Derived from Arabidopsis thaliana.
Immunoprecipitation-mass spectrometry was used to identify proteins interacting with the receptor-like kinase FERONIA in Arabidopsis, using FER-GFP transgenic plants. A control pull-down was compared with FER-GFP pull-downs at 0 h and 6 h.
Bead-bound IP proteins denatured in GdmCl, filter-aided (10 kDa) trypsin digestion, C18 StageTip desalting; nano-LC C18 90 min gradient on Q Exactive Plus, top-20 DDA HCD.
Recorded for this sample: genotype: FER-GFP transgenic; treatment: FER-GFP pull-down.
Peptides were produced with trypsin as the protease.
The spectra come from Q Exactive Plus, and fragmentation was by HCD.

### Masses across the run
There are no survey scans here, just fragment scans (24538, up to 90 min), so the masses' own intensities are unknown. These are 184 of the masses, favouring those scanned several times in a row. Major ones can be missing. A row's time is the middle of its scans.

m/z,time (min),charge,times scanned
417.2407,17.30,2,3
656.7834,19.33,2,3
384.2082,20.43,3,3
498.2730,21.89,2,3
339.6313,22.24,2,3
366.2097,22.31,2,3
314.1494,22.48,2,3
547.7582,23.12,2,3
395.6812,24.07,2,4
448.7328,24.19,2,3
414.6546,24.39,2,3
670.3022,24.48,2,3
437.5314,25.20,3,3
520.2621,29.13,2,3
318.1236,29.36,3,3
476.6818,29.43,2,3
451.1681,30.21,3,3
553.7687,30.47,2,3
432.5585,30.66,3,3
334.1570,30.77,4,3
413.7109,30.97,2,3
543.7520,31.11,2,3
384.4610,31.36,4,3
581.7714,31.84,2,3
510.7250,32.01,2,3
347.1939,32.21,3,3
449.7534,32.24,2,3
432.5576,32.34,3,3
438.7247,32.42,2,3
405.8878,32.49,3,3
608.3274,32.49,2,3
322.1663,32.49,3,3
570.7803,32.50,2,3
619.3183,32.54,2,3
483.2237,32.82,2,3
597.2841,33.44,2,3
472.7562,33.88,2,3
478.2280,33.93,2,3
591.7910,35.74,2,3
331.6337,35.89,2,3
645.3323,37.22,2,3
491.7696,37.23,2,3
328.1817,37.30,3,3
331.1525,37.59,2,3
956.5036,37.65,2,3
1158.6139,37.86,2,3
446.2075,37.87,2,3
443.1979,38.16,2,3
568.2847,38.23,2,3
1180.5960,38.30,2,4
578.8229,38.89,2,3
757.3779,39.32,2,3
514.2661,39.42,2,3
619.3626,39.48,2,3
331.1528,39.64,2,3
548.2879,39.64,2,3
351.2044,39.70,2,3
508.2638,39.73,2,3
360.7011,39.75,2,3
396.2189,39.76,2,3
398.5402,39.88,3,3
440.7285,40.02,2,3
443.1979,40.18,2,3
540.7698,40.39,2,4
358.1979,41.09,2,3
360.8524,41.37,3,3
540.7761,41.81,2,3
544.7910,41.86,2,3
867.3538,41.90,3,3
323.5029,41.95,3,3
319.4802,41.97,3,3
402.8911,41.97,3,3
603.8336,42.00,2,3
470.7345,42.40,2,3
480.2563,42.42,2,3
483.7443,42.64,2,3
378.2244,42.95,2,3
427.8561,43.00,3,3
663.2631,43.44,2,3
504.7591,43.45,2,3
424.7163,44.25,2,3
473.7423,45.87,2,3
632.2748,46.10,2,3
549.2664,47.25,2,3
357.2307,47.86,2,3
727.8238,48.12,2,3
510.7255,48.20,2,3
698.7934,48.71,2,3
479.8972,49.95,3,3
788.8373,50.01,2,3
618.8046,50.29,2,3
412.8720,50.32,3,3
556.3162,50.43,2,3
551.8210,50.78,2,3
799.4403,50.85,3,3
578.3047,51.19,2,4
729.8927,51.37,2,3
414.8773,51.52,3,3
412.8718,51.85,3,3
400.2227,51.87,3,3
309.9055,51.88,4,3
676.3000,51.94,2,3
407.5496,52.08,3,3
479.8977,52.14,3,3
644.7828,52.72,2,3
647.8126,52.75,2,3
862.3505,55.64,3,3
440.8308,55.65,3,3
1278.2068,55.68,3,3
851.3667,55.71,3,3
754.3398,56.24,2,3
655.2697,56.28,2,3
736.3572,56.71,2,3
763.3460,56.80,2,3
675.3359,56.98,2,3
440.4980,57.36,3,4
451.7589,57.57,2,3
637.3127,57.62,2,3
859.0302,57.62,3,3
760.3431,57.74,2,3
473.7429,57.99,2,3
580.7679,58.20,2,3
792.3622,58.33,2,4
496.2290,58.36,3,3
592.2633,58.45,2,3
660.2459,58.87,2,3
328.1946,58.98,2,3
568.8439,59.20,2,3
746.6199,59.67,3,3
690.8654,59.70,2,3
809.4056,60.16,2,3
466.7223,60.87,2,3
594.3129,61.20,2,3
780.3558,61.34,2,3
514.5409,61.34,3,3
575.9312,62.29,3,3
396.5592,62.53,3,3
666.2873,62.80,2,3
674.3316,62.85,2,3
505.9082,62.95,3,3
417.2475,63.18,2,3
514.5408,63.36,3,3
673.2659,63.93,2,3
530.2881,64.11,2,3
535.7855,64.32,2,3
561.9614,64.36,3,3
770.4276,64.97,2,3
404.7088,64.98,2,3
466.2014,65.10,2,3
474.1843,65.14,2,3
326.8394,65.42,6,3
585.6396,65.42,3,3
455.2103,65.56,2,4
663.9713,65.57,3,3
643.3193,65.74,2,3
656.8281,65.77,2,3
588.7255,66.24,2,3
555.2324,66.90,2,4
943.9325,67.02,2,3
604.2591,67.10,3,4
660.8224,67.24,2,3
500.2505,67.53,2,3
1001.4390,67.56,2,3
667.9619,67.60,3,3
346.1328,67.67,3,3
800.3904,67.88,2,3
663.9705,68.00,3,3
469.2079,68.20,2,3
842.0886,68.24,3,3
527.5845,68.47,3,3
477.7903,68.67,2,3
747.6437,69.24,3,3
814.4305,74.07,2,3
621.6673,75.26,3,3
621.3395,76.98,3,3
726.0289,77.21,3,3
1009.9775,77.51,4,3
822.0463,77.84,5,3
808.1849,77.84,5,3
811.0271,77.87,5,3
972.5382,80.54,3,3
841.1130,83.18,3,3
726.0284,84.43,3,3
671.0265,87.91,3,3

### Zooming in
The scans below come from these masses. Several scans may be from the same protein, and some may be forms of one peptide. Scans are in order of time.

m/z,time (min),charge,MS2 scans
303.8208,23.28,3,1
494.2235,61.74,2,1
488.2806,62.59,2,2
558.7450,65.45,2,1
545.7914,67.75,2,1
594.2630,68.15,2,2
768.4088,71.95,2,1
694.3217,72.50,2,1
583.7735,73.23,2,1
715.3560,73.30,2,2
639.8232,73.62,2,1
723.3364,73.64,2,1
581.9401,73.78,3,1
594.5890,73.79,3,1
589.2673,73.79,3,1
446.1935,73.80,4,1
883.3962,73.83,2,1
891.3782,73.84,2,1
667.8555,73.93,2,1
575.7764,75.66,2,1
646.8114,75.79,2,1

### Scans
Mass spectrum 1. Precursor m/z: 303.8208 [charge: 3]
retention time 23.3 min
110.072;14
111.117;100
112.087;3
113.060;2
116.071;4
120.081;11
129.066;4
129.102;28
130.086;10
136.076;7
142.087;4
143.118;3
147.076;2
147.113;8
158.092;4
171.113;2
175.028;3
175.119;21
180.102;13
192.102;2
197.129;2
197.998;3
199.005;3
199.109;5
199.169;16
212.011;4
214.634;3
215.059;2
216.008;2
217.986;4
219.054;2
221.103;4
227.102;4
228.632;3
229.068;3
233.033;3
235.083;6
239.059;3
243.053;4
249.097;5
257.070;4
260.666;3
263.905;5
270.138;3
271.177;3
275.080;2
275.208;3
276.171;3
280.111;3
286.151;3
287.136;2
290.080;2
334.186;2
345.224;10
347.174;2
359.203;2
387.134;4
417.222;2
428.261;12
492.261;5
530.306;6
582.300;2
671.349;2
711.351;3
Rank 1: TPEC(+57.02)FKK
Reliability: tentative
Annotated peaks:
120.081: imm(F)
129.102: y1-H2O+
130.086: y1-NH3+
147.113: y1+
171.113: a2+
199.109: b2+
270.138: y6+++
275.208: y2+
347.174: y5-H2O++
582.300: y4+
711.351: y5+

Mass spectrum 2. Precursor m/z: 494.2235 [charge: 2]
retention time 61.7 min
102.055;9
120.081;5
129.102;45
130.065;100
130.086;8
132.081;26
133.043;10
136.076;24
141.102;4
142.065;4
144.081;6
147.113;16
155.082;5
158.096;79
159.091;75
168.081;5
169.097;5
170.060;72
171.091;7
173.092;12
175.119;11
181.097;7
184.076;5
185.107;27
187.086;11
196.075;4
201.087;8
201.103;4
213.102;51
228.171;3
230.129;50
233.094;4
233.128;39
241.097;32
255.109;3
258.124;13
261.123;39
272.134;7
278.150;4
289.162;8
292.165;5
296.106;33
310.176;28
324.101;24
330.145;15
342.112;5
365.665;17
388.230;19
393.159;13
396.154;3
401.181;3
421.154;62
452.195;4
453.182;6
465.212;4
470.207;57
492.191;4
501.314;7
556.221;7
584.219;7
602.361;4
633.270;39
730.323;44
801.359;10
Rank 1: WAPYC(+57.02)YK
Reliability: firm
Annotated peaks:
129.102: y1-H2O+
130.086: y1-NH3+
133.043: imm(C(cam))
136.076: imm(Y)
147.113: y1+
159.091: imm(W)
230.129: a2+
258.124: b2+
292.165: y2-H2O+
310.176: y2+
365.665: y5++
401.181: y6++
421.154: internal PYC(+57.02)
452.195: y3-H2O+
453.182: y3-NH3+
470.207: y3+
492.191: internal APYC(+57.02)
584.219: internal PYC(+57.02)Y
633.270: y4+
730.323: y5+
801.359: y6+

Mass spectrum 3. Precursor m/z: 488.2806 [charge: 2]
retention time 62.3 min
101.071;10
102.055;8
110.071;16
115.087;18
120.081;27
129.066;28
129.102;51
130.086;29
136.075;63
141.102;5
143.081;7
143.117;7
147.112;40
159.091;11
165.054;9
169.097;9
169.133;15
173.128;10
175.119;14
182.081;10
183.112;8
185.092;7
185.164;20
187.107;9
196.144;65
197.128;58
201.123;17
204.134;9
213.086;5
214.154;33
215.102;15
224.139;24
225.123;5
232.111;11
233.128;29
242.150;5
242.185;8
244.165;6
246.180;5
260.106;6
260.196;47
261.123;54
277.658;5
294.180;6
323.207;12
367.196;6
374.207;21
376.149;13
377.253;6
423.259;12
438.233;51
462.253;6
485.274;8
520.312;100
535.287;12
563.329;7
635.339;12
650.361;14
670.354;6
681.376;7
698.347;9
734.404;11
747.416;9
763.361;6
Rank 1: QIVDPYLK
Reliability: firm
Annotated peaks:
101.071: a1+
129.102: y1-H2O+
130.086: y1-NH3+
136.075: imm(Y)
147.112: y1+
185.092: internal DP-CO
187.107: internal VD-CO
213.086: internal DP
214.154: a2+
215.102: internal VD
224.139: b2-H2O+
225.123: b2-NH3+
233.128: internal PY-CO
242.150: b2+
242.185: y2-H2O+
260.196: y2+
261.123: internal PY
323.207: b3-H2O+
374.207: internal PYL
376.149: internal DPY
423.259: y3+
438.233: b4-H2O+
520.312: y4+
535.287: b5-H2O+
635.339: y5+
698.347: b6-H2O+
734.404: y6+

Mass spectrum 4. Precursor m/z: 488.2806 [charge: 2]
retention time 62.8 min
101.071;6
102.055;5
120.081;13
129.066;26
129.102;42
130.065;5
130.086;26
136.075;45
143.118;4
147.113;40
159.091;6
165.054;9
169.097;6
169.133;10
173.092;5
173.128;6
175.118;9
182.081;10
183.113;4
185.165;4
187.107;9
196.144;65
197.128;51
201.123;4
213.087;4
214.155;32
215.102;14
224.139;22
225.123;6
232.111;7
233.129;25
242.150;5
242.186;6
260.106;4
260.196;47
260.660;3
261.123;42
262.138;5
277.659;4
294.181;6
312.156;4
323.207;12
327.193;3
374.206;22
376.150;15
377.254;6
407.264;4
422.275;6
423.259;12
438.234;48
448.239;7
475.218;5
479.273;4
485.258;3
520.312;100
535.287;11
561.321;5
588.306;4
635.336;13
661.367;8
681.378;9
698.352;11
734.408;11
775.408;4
The same precursor as scan 3. Shared peaks include scan 3's b2+, y1+, y2+, y3+, y4+, y5+ and y6+.
Rank 1: QIVDPYLK
Reliability: firm
Annotated peaks:
101.071: a1+
129.102: y1-H2O+
130.086: y1-NH3+
136.075: imm(Y)
147.113: y1+
187.107: internal VD-CO
213.087: internal DP
214.155: a2+
215.102: internal VD
224.139: b2-H2O+
225.123: b2-NH3+
233.129: internal PY-CO
242.150: b2+
242.186: y2-H2O+
260.196: y2+
260.660: y4++
261.123: internal PY
312.156: internal VDP
323.207: b3-H2O+
374.206: internal PYL
376.150: internal DPY
423.259: y3+
438.234: b4-H2O+
475.218: internal VDPY
479.273: prec-H2O++
520.312: y4+
535.287: b5-H2O+
635.336: y5+
698.352: b6-H2O+
734.408: y6+

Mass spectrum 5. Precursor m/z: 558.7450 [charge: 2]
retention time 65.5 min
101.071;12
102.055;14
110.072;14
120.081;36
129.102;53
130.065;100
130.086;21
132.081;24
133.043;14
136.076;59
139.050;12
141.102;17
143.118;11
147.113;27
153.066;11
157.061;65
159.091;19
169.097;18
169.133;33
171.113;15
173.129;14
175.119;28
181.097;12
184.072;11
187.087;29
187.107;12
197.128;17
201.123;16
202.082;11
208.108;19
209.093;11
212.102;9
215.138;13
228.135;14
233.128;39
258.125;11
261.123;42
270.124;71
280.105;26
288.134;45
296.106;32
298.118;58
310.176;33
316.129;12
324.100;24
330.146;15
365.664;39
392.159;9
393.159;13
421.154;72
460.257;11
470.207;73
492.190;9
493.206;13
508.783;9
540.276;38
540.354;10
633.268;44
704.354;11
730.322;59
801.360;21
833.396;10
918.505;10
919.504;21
Compared with scan 2, the neutral mass is about 129.04 Da heavier. Recurring here: that scan's y1+, y2+, y3+, y4+, y5+, y5++ and y6+.
Rank 1: EWAPYC(+57.02)YK
Reliability: firm
Annotated peaks:
102.055: a1+
129.102: y1-H2O+
130.086: y1-NH3+
133.043: imm(C(cam))
136.076: imm(Y)
147.113: y1+
159.091: imm(W)
288.134: a2+
298.118: b2-H2O+
310.176: y2+
316.129: b2+
365.664: y5++
421.154: internal PYC(+57.02)
470.207: y3+
492.190: internal APYC(+57.02)
633.268: y4+
730.322: y5+
801.360: y6+

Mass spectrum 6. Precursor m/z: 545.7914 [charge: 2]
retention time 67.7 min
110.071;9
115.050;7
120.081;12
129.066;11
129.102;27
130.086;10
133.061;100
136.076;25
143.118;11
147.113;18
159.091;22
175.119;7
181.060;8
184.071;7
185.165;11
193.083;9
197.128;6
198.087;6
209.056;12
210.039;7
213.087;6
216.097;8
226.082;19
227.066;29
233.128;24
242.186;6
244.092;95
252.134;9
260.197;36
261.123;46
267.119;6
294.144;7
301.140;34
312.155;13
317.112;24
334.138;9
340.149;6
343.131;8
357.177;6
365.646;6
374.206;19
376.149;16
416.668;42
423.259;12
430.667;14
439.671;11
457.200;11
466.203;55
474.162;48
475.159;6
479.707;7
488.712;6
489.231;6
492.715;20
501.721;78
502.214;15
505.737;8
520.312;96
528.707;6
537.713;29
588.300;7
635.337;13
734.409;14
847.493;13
Relative to scan 3, the neutral mass is about 115.02 Da heavier. Recurring here: that scan's y1+, y2+, y3+, y4+, y5+ and y6+. Shifted by that mass: that scan's b2+ to 357.177 (b3+ here).
Rank 1: DQIVDPYLK
Reliability: firm
Annotated peaks:
129.102: y1-H2O+
130.086: y1-NH3+
136.076: imm(Y)
147.113: y1+
216.097: a2+
226.082: b2-H2O+
227.066: b2-NH3+
242.186: y2-H2O+
244.092: b2+
260.197: y2+
312.155: internal VDP
340.149: b3-NH3+
357.177: b3+
374.206: internal PYL
376.149: internal DPY
423.259: y3+
489.231: internal DPYL
520.312: y4+
635.337: y5+
734.409: y6+
847.493: y7+

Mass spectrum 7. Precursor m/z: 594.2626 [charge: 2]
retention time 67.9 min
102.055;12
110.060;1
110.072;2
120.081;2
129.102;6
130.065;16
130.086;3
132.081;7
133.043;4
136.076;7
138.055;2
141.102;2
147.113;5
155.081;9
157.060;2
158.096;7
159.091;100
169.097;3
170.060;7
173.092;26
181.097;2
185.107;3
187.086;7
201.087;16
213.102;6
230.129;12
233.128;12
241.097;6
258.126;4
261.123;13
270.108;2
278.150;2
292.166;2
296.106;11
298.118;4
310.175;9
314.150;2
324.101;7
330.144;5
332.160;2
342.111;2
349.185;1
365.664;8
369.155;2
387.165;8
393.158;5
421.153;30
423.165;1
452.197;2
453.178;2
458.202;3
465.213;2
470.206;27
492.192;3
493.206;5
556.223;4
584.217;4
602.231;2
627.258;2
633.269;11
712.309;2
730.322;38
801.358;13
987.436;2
Compared with scan 5, this peptide measures about 71.04 Da heavier. Recurring here: scan 5's y1+, y2+, y3+, y4+, y5+, y5++ and y6+. Shifted by that mass: that scan's b2+ to 387.165 (b3+ here).
Rank 1: AEWAPYC(+57.02)YK
Reliability: firm
Annotated peaks:
102.055: imm(E)
129.102: y1-H2O+
130.086: y1-NH3+
133.043: imm(C(cam))
136.076: imm(Y)
141.102: internal AP-CO
147.113: y1+
159.091: imm(W)
169.097: internal AP
173.092: a2+
201.087: b2+
233.128: internal PY-CO
261.123: internal PY
292.166: y2-H2O+
296.106: internal YC(+57.02)-CO
310.175: y2+
324.101: internal YC(+57.02)
332.160: internal APY
365.664: y5++
369.155: b3-H2O+
387.165: b3+
421.153: internal PYC(+57.02)
452.197: y3-H2O+
453.178: y3-NH3+
458.202: b4+
470.206: y3+
492.192: internal APYC(+57.02)
584.217: internal PYC(+57.02)Y
633.269: y4+
730.322: y5+
801.358: y6+
987.436: y7+

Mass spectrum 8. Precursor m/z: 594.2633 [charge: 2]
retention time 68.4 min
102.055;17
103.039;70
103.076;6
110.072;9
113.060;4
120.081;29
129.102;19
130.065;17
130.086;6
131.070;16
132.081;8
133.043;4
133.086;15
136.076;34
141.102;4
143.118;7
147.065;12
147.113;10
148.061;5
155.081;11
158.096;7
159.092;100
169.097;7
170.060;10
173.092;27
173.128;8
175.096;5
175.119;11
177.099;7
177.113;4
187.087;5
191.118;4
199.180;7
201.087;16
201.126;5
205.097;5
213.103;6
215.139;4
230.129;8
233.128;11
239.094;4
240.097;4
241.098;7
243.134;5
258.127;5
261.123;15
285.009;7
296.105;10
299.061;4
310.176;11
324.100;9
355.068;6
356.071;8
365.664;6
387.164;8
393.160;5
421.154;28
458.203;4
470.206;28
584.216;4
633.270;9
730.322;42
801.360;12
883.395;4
The same precursor as scan 7. Recurring here: that scan's b4+, y1+, y2+, y3+, y4+, y5+, y5++ and y6+.
Rank 1: AEWAPYC(+57.02)YK
Reliability: firm
Annotated peaks:
102.055: imm(E)
129.102: y1-H2O+
130.086: y1-NH3+
133.043: imm(C(cam))
136.076: imm(Y)
147.113: y1+
159.092: imm(W)
173.092: a2+
201.087: b2+
310.176: y2+
365.664: y5++
387.164: b3+
421.154: internal PYC(+57.02)
458.203: b4+
470.206: y3+
584.216: internal PYC(+57.02)Y
633.270: y4+
730.322: y5+
801.360: y6+

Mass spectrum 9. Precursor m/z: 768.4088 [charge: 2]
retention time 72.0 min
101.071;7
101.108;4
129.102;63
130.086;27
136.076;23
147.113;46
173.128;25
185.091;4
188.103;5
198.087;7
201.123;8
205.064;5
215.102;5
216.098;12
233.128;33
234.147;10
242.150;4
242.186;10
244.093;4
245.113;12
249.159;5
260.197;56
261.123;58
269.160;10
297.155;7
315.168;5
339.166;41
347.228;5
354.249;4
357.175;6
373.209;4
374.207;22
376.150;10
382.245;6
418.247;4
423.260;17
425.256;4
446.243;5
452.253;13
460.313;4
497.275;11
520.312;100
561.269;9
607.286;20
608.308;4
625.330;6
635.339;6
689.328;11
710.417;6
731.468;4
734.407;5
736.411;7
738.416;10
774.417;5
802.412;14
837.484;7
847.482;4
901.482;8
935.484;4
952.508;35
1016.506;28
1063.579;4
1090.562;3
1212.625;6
Relative to scan 6, the neutral mass is about 445.23 Da heavier. Recurring here: scan 6's y1+, y2+, y3+, y4+, y5+ and y6+. Shifted by that mass: scan 6's b2+ to 689.328 (b6+ here), b3+ to 802.412 (b7+ here).
Rank 1: KGM(+15.99)LDQIVDPYLK
Reliability: firm
Annotated peaks:
101.071: imm(Q)
101.108: a1+
129.102: y1-H2O+
130.086: y1-NH3+
136.076: imm(Y)
147.113: y1+
242.186: y2-H2O+
260.197: y2+
269.160: b3-CH4SO+
357.175: internal LDQ
374.207: internal PYL
376.150: internal M(+15.99)LD
382.245: b4-CH4SO+
418.247: a4+
423.260: y3+
446.243: b4+
520.312: y4+
561.269: b5+
625.330: b6-CH4SO+
635.339: y5+
689.328: b6+
734.407: y6+
736.411: prec-CH4SO++
738.416: b7-CH4SO+
774.417: a7+
802.412: b7+
837.484: b8-CH4SO+
901.482: b8+
952.508: b9-CH4SO+
1016.506: b9+
1212.625: b11-CH4SO+

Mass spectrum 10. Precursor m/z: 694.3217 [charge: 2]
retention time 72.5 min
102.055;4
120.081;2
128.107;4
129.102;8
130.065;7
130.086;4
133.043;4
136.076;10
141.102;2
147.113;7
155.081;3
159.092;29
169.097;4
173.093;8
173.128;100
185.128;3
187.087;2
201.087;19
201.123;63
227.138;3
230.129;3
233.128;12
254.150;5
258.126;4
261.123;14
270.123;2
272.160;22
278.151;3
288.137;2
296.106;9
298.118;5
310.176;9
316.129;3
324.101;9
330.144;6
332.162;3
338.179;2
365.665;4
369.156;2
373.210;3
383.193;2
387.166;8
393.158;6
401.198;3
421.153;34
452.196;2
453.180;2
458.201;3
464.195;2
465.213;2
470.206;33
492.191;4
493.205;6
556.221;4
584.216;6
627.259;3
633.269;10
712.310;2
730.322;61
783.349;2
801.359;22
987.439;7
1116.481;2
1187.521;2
Compared with scan 8, this peptide measures about 200.12 Da heavier. Recurring here: scan 8's y1+, y2+, y3+, y4+, y5+, y5++ and y6+.
Rank 1: SLAEWAPYC(+57.02)YK
Reliability: firm
Annotated peaks:
102.055: imm(E)
129.102: y1-H2O+
130.086: y1-NH3+
133.043: imm(C(cam))
136.076: imm(Y)
141.102: internal AP-CO
147.113: y1+
159.092: imm(W)
169.097: internal AP
173.093: internal AE-CO
173.128: a2+
185.128: internal LA
201.087: internal AE
201.123: b2+
230.129: internal WA-CO
233.128: internal PY-CO
254.150: b3-H2O+
258.126: internal WA
261.123: internal PY
272.160: b3+
296.106: internal YC(+57.02)-CO
298.118: internal EW-H2O
310.176: y2+
316.129: internal EW
324.101: internal YC(+57.02)
332.162: internal APY
365.665: y5++
369.156: internal AEW-H2O
383.193: b4-H2O+
387.166: internal AEW
421.153: internal PYC(+57.02)
452.196: y3-H2O+
453.180: y3-NH3+
458.201: internal AEWA
470.206: y3+
492.191: internal APYC(+57.02)
584.216: internal PYC(+57.02)Y
633.269: y4+
730.322: y5+
801.359: y6+
987.439: y7+
1116.481: y8+
1187.521: y9+

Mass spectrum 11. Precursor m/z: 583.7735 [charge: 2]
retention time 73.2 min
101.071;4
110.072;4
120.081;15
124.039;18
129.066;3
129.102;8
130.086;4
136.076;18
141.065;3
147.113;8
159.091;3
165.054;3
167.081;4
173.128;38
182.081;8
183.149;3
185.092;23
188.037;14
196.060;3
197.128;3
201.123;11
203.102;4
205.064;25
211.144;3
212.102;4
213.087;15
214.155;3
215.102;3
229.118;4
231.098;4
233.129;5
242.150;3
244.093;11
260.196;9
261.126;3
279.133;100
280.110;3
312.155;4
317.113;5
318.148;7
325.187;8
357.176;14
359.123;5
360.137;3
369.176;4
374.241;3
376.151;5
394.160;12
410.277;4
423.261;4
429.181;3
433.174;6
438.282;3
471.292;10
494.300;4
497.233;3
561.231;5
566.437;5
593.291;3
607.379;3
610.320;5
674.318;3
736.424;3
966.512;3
Rank 1: GM(+15.99)LDQIVDPY
Reliability: firm
Annotated peaks:
101.071: imm(Q)
136.076: imm(Y)
141.065: b2-CH4SO+
182.081: y1+
205.064: b2+
279.133: y2+
312.155: internal VDP
318.148: b3+
357.176: internal LDQ
369.176: b4-CH4SO+
376.151: y3-H2O+
394.160: y3+
433.174: b4+
497.233: b5-CH4SO+
561.231: b5+
610.320: b6-CH4SO+
674.318: b6+

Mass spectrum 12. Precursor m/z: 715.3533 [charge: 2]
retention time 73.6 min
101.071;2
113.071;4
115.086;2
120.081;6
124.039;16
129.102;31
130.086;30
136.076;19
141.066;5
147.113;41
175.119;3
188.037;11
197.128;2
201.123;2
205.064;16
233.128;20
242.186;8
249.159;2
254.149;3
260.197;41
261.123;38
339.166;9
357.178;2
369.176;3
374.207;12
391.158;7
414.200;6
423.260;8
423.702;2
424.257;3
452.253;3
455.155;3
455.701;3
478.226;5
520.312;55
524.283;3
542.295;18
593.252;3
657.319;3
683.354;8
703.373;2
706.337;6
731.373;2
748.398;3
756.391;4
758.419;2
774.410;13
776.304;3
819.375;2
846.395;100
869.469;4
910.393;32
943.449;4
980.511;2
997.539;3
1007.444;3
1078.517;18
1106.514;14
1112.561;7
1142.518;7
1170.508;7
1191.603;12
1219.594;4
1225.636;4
Against scan 9, this peptide measures about 106.11 Da lighter. Shared peaks include scan 9's y1+, y2+, y3+ and y4+. Moved by the same mass: that scan's b9+ to 910.393 (b8+ here).
Rank 1: GM(+15.99)LDQIVDPYLK with a sodium ion in place of a proton (+21.982 Da) (unlocalised)
Reliability: good
Annotated peaks:
101.071: imm(Q)
129.102: y1-H2O+
130.086: y1-NH3+
136.076: imm(Y)
141.066: b2-CH4SO+
147.113: y1+
205.064: b2+
242.186: y2-H2O+
254.149: b3-CH4SO+
260.197: y2+
357.178: internal LDQ
369.176: b4-CH4SO+
374.207: internal PYL
423.260: y3+
478.226: internal QIVD(+21.98)
520.312: y4+
657.319: y5+
683.354: prec-CH4SO++
756.391: y6+
846.395: b8-CH4SO+
869.469: y7+
910.393: b8+
943.449: b9-CH4SO+
980.511: y8-NH3+
997.539: y8+
1007.444: b9+
1106.514: b10-CH4SO+
1112.561: y9+
1142.518: a10+
1170.508: b10+
1219.594: b11-CH4SO+
1225.636: y10+

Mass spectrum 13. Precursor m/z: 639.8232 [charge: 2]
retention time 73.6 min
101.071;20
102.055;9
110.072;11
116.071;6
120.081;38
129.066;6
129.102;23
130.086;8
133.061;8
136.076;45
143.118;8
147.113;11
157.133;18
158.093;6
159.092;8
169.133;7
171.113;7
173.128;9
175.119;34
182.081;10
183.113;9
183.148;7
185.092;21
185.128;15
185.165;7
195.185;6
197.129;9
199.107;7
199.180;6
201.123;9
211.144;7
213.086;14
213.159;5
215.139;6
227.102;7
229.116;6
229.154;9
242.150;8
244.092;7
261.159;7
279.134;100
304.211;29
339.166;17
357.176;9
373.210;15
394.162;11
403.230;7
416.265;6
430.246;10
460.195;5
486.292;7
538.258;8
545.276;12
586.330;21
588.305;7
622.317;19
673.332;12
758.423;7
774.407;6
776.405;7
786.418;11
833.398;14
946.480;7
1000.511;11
Against scan 11, this peptide measures about 112.10 Da heavier. Recurring here: that scan's y1+, y2+ and y3+. Moved by the same mass: scan 11's b3+ to 430.246 (b4+ here), b4+ to 545.276 (b5+ here), b5+ to 673.332 (b6+ here), b6+ to 786.418 (b7+ here).
Rank 1: KGMLDQIVDPY
Reliability: firm
Annotated peaks:
101.071: imm(Q)
136.076: imm(Y)
182.081: y1+
279.134: y2+
357.176: internal LDQ
394.162: y3+
430.246: b4+
545.276: b5+
588.305: y5-H2O+
673.332: b6+
758.423: a7+
786.418: b7+
1000.511: b9+

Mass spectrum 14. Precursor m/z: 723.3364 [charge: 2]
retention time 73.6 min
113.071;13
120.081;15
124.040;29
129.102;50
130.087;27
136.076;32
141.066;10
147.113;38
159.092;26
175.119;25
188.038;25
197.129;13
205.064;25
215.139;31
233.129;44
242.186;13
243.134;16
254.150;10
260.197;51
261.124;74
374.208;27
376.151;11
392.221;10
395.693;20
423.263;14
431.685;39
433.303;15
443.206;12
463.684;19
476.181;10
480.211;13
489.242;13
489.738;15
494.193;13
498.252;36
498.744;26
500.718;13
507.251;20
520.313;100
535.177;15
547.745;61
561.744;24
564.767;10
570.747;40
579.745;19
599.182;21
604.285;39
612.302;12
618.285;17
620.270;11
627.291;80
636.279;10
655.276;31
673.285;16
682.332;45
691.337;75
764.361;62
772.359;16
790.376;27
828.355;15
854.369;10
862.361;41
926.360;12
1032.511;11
Against scan 12, the neutral mass is about 15.97 Da heavier. The peaks in common include that scan's b2+, y1+, y2+, y3+ and y4+. Shifted by that mass: scan 12's b8+ to 926.360, y5+ to 673.285, y6+ to 772.359.
Rank 1: GM(+15.99)LDQIVDPYLK and a calcium ion in place of two protons (+37.947 Da), position not fixed by the fragments
Reliability: good
Annotated peaks:
129.102: y1-H2O+
130.087: y1-NH3+
136.076: imm(Y)
141.066: b2-CH4SO+
147.113: y1+
205.064: b2+
242.186: y2-H2O+
254.150: b3-CH4SO+
260.197: y2+
374.208: internal PYL
376.151: internal M(+15.99)LD
423.263: y3+
494.193: internal QIVD(+37.95)
498.252: y8-H2O++
498.744: y8-NH3++
507.251: y8++
520.313: y4+
564.767: y9++
612.302: y10-H2O++
655.276: y5-H2O+
673.285: y5+
691.337: prec-CH4SO++
772.359: y6+
862.361: b8-CH4SO+
926.360: b8+

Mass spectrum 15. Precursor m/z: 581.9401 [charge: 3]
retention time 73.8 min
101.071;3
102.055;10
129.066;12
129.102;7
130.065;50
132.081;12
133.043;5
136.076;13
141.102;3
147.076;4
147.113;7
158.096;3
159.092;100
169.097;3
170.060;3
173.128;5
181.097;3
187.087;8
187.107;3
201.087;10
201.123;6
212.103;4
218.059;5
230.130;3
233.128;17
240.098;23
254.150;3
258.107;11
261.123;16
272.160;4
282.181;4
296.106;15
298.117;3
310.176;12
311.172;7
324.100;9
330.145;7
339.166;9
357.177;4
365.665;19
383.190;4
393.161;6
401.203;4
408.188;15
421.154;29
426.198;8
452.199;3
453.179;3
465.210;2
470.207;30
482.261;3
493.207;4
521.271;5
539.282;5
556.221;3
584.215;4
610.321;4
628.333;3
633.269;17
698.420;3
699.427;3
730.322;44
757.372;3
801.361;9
Relative to scan 10, this peptide measures about 356.17 Da heavier. The peaks in common include that scan's y1+, y2+, y3+, y4+, y5+, y5++ and y6+. Moved by the same mass: that scan's b3+ to 628.333 (b6+ here).
Rank 1: EQVSLAEWAPYC(+57.02)YK
Reliability: firm
Annotated peaks:
101.071: imm(Q)
102.055: a1+
129.102: y1-H2O+
133.043: imm(C(cam))
136.076: imm(Y)
141.102: internal AP-CO
147.076: y2-NH3++
147.113: y1+
159.092: imm(W)
169.097: internal AP
173.128: internal SL-CO
187.107: internal VS
201.087: internal AE
201.123: internal SL
233.128: internal PY-CO
240.098: b2-H2O+
254.150: internal SLA-H2O
258.107: b2+
261.123: internal PY
272.160: internal SLA
296.106: internal YC(+57.02)-CO
310.176: y2+
324.100: internal YC(+57.02)
339.166: b3-H2O+
357.177: b3+
365.665: y5++
401.203: internal SLAE
421.154: internal PYC(+57.02)
426.198: b4-H2O+
452.199: y3-H2O+
453.179: y3-NH3+
470.207: y3+
539.282: b5-H2O+
584.215: internal PYC(+57.02)Y
610.321: b6-H2O+
628.333: b6+
633.269: y4+
730.322: y5+
757.372: b7+
801.361: y6+

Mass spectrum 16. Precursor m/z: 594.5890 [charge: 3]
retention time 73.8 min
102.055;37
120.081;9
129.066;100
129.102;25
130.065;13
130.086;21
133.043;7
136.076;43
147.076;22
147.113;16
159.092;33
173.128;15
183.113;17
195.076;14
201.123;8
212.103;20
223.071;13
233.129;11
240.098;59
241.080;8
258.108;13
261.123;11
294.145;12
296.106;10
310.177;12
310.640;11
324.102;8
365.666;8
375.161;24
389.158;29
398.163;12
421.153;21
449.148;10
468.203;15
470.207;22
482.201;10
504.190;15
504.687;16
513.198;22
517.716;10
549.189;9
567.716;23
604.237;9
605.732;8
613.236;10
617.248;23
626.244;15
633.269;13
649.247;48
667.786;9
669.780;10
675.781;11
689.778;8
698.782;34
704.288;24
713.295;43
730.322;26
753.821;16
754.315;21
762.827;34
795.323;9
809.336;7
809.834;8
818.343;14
Against scan 15, the neutral mass is about 37.95 Da heavier. Recurring here: scan 15's b2+, y1+, y2+, y3+, y4+, y5+ and y5++. Shifted by that mass: scan 15's b7+ to 795.323.
Rank 1: EQVSLAEWAPYC(+57.02)YK with a calcium ion in place of two protons (+37.947 Da); the site is not settled
Reliability: good
Annotated peaks:
102.055: a1+
129.102: y1-H2O+
130.086: y1-NH3+
133.043: imm(C(cam))
136.076: imm(Y)
147.076: y2-NH3++
147.113: y1+
159.092: imm(W)
173.128: internal SL-CO
183.113: internal SL-H2O
201.123: internal SL
233.129: internal PY-CO
240.098: b2-H2O+
241.080: b2-NH3+
258.108: b2+
261.123: internal PY
296.106: internal YC(+57.02)-CO
310.177: y2+
324.102: internal YC(+57.02)
365.666: y5++
421.153: internal PYC(+57.02)
470.207: y3+
604.237: y9-H2O++
613.236: y9++
633.269: y4+
669.780: y10++
704.288: y11-H2O++
713.295: y11++
730.322: y5+
753.821: y12-H2O++
754.315: y12-NH3++
762.827: y12++
795.323: b7+
818.343: y13-NH3++

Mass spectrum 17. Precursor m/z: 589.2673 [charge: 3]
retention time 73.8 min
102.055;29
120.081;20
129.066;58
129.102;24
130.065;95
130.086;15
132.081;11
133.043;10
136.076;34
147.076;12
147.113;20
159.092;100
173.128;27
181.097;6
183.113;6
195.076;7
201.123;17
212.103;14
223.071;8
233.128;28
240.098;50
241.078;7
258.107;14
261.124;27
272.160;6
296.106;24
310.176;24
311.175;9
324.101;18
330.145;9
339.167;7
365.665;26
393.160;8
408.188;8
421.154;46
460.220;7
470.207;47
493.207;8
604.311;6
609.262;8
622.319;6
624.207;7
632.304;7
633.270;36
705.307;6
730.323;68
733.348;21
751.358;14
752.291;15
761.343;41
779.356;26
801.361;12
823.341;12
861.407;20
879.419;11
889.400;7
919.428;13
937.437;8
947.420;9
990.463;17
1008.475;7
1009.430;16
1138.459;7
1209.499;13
Against scan 15, the neutral mass is about 21.98 Da heavier. The peaks in common include scan 15's b2+, y1+, y2+, y3+, y4+, y5+, y5++ and y6+. Moved by the same mass: that scan's b7+ to 779.356.
Rank 1: EQVSLAEWAPYC(+57.02)YK, carrying a sodium ion in place of a proton (+21.982 Da) at an undetermined site
Reliability: good
Annotated peaks:
102.055: a1+
129.102: y1-H2O+
130.086: y1-NH3+
133.043: imm(C(cam))
136.076: imm(Y)
147.076: y2-NH3++
147.113: y1+
159.092: imm(W)
173.128: internal SL-CO
183.113: internal SL-H2O
195.076: internal AE(+21.98)-CO
201.123: internal SL
223.071: internal AE(+21.98)
233.128: internal PY-CO
240.098: b2-H2O+
258.107: b2+
261.124: internal PY
272.160: internal SLA
296.106: internal YC(+57.02)-CO
310.176: y2+
324.101: internal YC(+57.02)
339.167: b3-H2O+
365.665: y5++
421.154: internal PYC(+57.02)
470.207: y3+
633.270: y4+
705.307: y11++
730.323: y5+
751.358: a7+
761.343: b7-H2O+
779.356: b7+
801.361: y6+
947.420: b8-H2O+
1138.459: y8+
1209.499: y9+

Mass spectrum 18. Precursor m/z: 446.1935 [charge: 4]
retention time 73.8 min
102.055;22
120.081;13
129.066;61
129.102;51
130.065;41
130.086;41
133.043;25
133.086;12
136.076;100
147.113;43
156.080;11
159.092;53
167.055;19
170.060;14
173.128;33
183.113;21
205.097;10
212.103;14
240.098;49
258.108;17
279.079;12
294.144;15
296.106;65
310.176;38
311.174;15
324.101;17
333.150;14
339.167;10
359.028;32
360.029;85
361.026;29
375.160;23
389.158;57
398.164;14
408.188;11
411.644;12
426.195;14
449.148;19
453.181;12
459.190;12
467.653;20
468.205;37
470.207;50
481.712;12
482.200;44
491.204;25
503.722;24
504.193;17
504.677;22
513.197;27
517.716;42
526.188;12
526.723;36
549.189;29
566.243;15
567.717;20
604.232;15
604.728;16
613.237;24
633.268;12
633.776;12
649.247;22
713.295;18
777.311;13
Same neutral mass as scan 16, in a different charge state and at about the same time. Shared peaks include that scan's b2+, y1+, y2+, y3+, y4+, y9++ and y11++.
Rank 1: EQVSLAEWAPYC(+57.02)YK with a calcium ion in place of two protons (+37.947 Da); the site is not settled
Reliability: good
Annotated peaks:
102.055: a1+
129.102: y1-H2O+
130.086: y1-NH3+
133.043: imm(C(cam))
136.076: imm(Y)
147.113: y1+
159.092: imm(W)
240.098: b2-H2O+
258.108: b2+
310.176: y2+
339.167: b3-H2O+
426.195: b4-H2O+
453.181: y3-NH3+
470.207: y3+
604.232: y9-H2O++
604.728: y9-NH3++
613.237: y9++
633.268: y4+
713.295: y11++
777.311: b7-H2O+

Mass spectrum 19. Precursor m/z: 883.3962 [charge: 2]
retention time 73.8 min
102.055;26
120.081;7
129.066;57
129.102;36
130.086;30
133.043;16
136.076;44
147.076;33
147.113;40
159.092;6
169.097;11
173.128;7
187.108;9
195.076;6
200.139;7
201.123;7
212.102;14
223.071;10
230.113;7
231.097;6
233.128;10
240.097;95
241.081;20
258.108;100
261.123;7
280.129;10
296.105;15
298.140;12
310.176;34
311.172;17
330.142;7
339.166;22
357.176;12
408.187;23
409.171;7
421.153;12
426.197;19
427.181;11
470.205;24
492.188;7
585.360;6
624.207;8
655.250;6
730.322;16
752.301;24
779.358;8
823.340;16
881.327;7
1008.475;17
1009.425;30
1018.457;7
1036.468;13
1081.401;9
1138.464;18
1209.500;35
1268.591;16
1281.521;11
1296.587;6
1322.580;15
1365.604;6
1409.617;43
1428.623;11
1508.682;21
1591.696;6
The same neutral mass as scan 17, in a different charge state and at about the same time. The peaks in common include scan 17's b2+, b7+, y1+, y2+, y3+, y5+, y8+ and y9+.
Rank 1: EQVSLAEWAPYC(+57.02)YK with a sodium ion in place of a proton (+21.982 Da); the site is not settled
Reliability: good
Annotated peaks:
102.055: a1+
129.102: y1-H2O+
130.086: y1-NH3+
133.043: imm(C(cam))
136.076: imm(Y)
147.113: y1+
159.092: imm(W)
169.097: internal AP
173.128: internal SL-CO
187.108: internal VS
201.123: internal SL
230.113: a2+
233.128: internal PY-CO
240.097: b2-H2O+
241.081: b2-NH3+
258.108: b2+
261.123: internal PY
310.176: y2+
339.166: b3-H2O+
357.176: b3+
421.153: internal PYC(+57.02)
426.197: b4-H2O+
427.181: b4-NH3+
470.205: y3+
492.188: internal APYC(+57.02)
730.322: y5+
779.358: b7+
1008.475: a9+
1018.457: b9-H2O+
1036.468: b9+
1138.464: y8+
1209.500: y9+
1268.591: a11+
1296.587: b11+
1322.580: y10+
1409.617: y11+
1508.682: y12+

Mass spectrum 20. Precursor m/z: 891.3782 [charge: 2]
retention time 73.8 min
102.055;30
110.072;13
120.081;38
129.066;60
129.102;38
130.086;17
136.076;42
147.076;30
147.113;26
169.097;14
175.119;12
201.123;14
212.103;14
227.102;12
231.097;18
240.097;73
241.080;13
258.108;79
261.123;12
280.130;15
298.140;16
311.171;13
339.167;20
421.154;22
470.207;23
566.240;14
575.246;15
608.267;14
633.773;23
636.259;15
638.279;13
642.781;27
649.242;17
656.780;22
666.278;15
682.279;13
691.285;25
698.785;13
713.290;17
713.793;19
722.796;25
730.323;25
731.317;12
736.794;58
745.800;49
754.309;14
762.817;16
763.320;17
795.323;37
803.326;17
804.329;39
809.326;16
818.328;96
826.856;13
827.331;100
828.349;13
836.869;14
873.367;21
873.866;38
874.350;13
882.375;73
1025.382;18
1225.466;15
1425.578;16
The same neutral mass as scan 18, in a different charge state and at about the same time. Recurring here: scan 18's b2+, y1+, y3+ and y11++.
Rank 1: EQVSLAEWAPYC(+57.02)YK with a calcium ion in place of two protons (+37.947 Da) (unlocalised)
Reliability: good
Annotated peaks:
102.055: a1+
129.102: y1-H2O+
130.086: y1-NH3+
136.076: imm(Y)
147.113: y1+
240.097: b2-H2O+
241.080: b2-NH3+
258.108: b2+
339.167: b3-H2O+
421.154: internal PYC(+57.02)
470.207: y3+
713.290: y11++
713.793: y11++ 13C
730.323: y5+
754.309: y12-NH3++
795.323: b7+
826.856: y13++
882.375: prec-H2O++
1225.466: y9+
1425.578: y11+

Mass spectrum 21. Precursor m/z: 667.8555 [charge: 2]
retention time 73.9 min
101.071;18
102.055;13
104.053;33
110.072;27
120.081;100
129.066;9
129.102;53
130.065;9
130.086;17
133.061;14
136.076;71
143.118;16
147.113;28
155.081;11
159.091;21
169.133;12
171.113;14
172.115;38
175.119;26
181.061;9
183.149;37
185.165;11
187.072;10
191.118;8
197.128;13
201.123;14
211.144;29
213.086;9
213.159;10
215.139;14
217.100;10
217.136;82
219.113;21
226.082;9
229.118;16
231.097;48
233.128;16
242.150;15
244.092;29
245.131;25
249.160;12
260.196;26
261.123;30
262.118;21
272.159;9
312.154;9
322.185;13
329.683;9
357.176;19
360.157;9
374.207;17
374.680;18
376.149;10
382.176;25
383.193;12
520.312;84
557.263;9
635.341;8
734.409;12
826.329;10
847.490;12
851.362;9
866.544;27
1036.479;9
Relative to scan 6, this peptide measures about 244.13 Da heavier. The peaks in common include scan 6's y1+, y2+, y4+, y5+, y6+ and y7+.
Rank 1: MLDQIVDPYLK
Reliability: firm
Annotated peaks:
101.071: imm(Q)
104.053: imm(M)
129.102: y1-H2O+
130.086: y1-NH3+
136.076: imm(Y)
147.113: y1+
217.136: a2+
245.131: b2+
260.196: y2+
312.154: internal VDP
357.176: internal LDQ
360.157: b3+
374.207: internal PYL
376.149: internal DPY
520.312: y4+
635.341: y5+
734.409: y6+
847.490: y7+

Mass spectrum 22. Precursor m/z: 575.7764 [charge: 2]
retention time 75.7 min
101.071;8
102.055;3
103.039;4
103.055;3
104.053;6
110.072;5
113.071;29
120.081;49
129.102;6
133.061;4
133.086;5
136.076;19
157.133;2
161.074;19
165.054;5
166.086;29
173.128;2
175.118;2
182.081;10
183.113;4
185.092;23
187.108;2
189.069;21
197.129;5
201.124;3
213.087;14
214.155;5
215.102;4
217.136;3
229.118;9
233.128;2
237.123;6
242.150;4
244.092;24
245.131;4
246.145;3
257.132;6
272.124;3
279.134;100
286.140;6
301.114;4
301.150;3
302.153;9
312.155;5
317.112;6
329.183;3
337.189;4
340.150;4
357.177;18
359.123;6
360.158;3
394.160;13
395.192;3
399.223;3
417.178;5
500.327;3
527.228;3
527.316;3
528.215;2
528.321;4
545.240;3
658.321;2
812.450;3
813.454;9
Against scan 11, the neutral mass is about 15.99 Da lighter. Shared peaks include scan 11's y1+, y2+ and y3+. Moved by the same mass: scan 11's b2+ to 189.069, b3+ to 302.153, b4+ to 417.178, b5+ to 545.240, b6+ to 658.321.
Rank 1: GMLDQIVDPY
Reliability: firm
Annotated peaks:
101.071: imm(Q)
104.053: imm(M)
136.076: imm(Y)
161.074: a2+
182.081: y1+
189.069: b2+
279.134: y2+
302.153: b3+
312.155: internal VDP
357.177: internal LDQ
360.158: internal MLD
394.160: y3+
417.178: b4+
527.228: b5-H2O+
528.215: b5-NH3+
545.240: b5+
658.321: b6+

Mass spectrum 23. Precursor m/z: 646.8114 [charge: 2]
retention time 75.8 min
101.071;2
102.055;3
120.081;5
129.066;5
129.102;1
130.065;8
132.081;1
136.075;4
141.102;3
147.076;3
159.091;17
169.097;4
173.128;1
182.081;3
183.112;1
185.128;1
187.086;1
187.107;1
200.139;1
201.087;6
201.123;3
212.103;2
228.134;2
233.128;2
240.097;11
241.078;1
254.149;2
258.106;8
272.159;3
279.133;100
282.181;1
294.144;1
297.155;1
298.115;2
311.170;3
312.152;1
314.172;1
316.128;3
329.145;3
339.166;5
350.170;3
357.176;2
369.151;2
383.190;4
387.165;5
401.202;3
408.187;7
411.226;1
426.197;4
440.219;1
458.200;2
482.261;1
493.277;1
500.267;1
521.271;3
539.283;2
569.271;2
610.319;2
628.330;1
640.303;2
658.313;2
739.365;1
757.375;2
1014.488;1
Relative to scan 15, the neutral mass is about 451.19 Da lighter. Shared peaks include that scan's b2+, b3+, b6+ and b7+. Moved by the same mass: that scan's y4+ to 182.081 (y1+ here), y5+ to 279.133 (y2+ here), y6+ to 350.170 (y3+ here).
Rank 1: EQVSLAEWAPY
Reliability: firm
Annotated peaks:
101.071: imm(Q)
102.055: a1+
136.075: imm(Y)
141.102: internal AP-CO
159.091: imm(W)
169.097: internal AP
173.128: internal SL-CO
182.081: y1+
183.112: internal SL-H2O
185.128: internal LA
187.107: internal VS
200.139: internal QV-CO
201.087: internal AE
201.123: internal SL
228.134: internal QV
240.097: b2-H2O+
254.149: internal SLA-H2O
258.106: b2+
272.159: internal SLA
279.133: y2+
314.172: internal LAE
316.128: internal EW
339.166: b3-H2O+
350.170: y3+
357.176: b3+
387.165: internal AEW
401.202: internal SLAE
426.197: b4-H2O+
458.200: internal AEWA
539.283: b5-H2O+
610.319: b6-H2O+
628.330: b6+
739.365: b7-H2O+
757.375: b7+
1014.488: b9+

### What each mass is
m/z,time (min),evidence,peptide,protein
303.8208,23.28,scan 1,TPEC(+57.02)FKK (only a guess),"FER, if the peptide is right"
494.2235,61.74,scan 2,WAPYC(+57.02)YK,FER
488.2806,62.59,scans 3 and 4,QIVDPYLK,FER
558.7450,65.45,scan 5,EWAPYC(+57.02)YK,FER
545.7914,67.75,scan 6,DQIVDPYLK,FER
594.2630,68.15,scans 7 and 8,AEWAPYC(+57.02)YK,FER
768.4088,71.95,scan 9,KGM(+15.99)LDQIVDPYLK,FER
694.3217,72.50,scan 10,SLAEWAPYC(+57.02)YK,FER
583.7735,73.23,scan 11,GM(+15.99)LDQIVDPY,FER
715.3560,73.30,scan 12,"GM(+15.99)LDQIVDPYLK plus a sodium ion in place of a proton (+21.982 Da), site not determined",FER
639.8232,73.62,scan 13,KGMLDQIVDPY,FER
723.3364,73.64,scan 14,GM(+15.99)LDQIVDPYLK with a calcium ion in place of two protons (+37.947 Da); the site is not settled,FER
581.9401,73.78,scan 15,EQVSLAEWAPYC(+57.02)YK,FER
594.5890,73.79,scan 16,"EQVSLAEWAPYC(+57.02)YK and a calcium ion in place of two protons (+37.947 Da), position not fixed by the fragments",FER
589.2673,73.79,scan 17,"EQVSLAEWAPYC(+57.02)YK plus a sodium ion in place of a proton (+21.982 Da), site not determined",FER
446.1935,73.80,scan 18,"EQVSLAEWAPYC(+57.02)YK, carrying a calcium ion in place of two protons (+37.947 Da) at an undetermined site",FER
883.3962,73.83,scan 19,"EQVSLAEWAPYC(+57.02)YK and a sodium ion in place of a proton (+21.982 Da), position not fixed by the fragments",FER
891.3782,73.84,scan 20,"EQVSLAEWAPYC(+57.02)YK and a calcium ion in place of two protons (+37.947 Da), position not fixed by the fragments",FER
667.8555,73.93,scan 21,MLDQIVDPYLK,FER
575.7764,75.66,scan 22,GMLDQIVDPY,FER
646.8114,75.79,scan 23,EQVSLAEWAPY,FER

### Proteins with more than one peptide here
- Scans 2, 3, 4, 5, 6, 7, 8, 9, 10, 11, 12, 13, 14, 15, 16, 17, 18, 19, 20, 21, 22 and 23: 13 peptides of Receptor-like protein kinase FERONIA (FER, Q9SCZ4). These scans cover residues 745-771 of its 895 residues. Scan 1 may belong here too.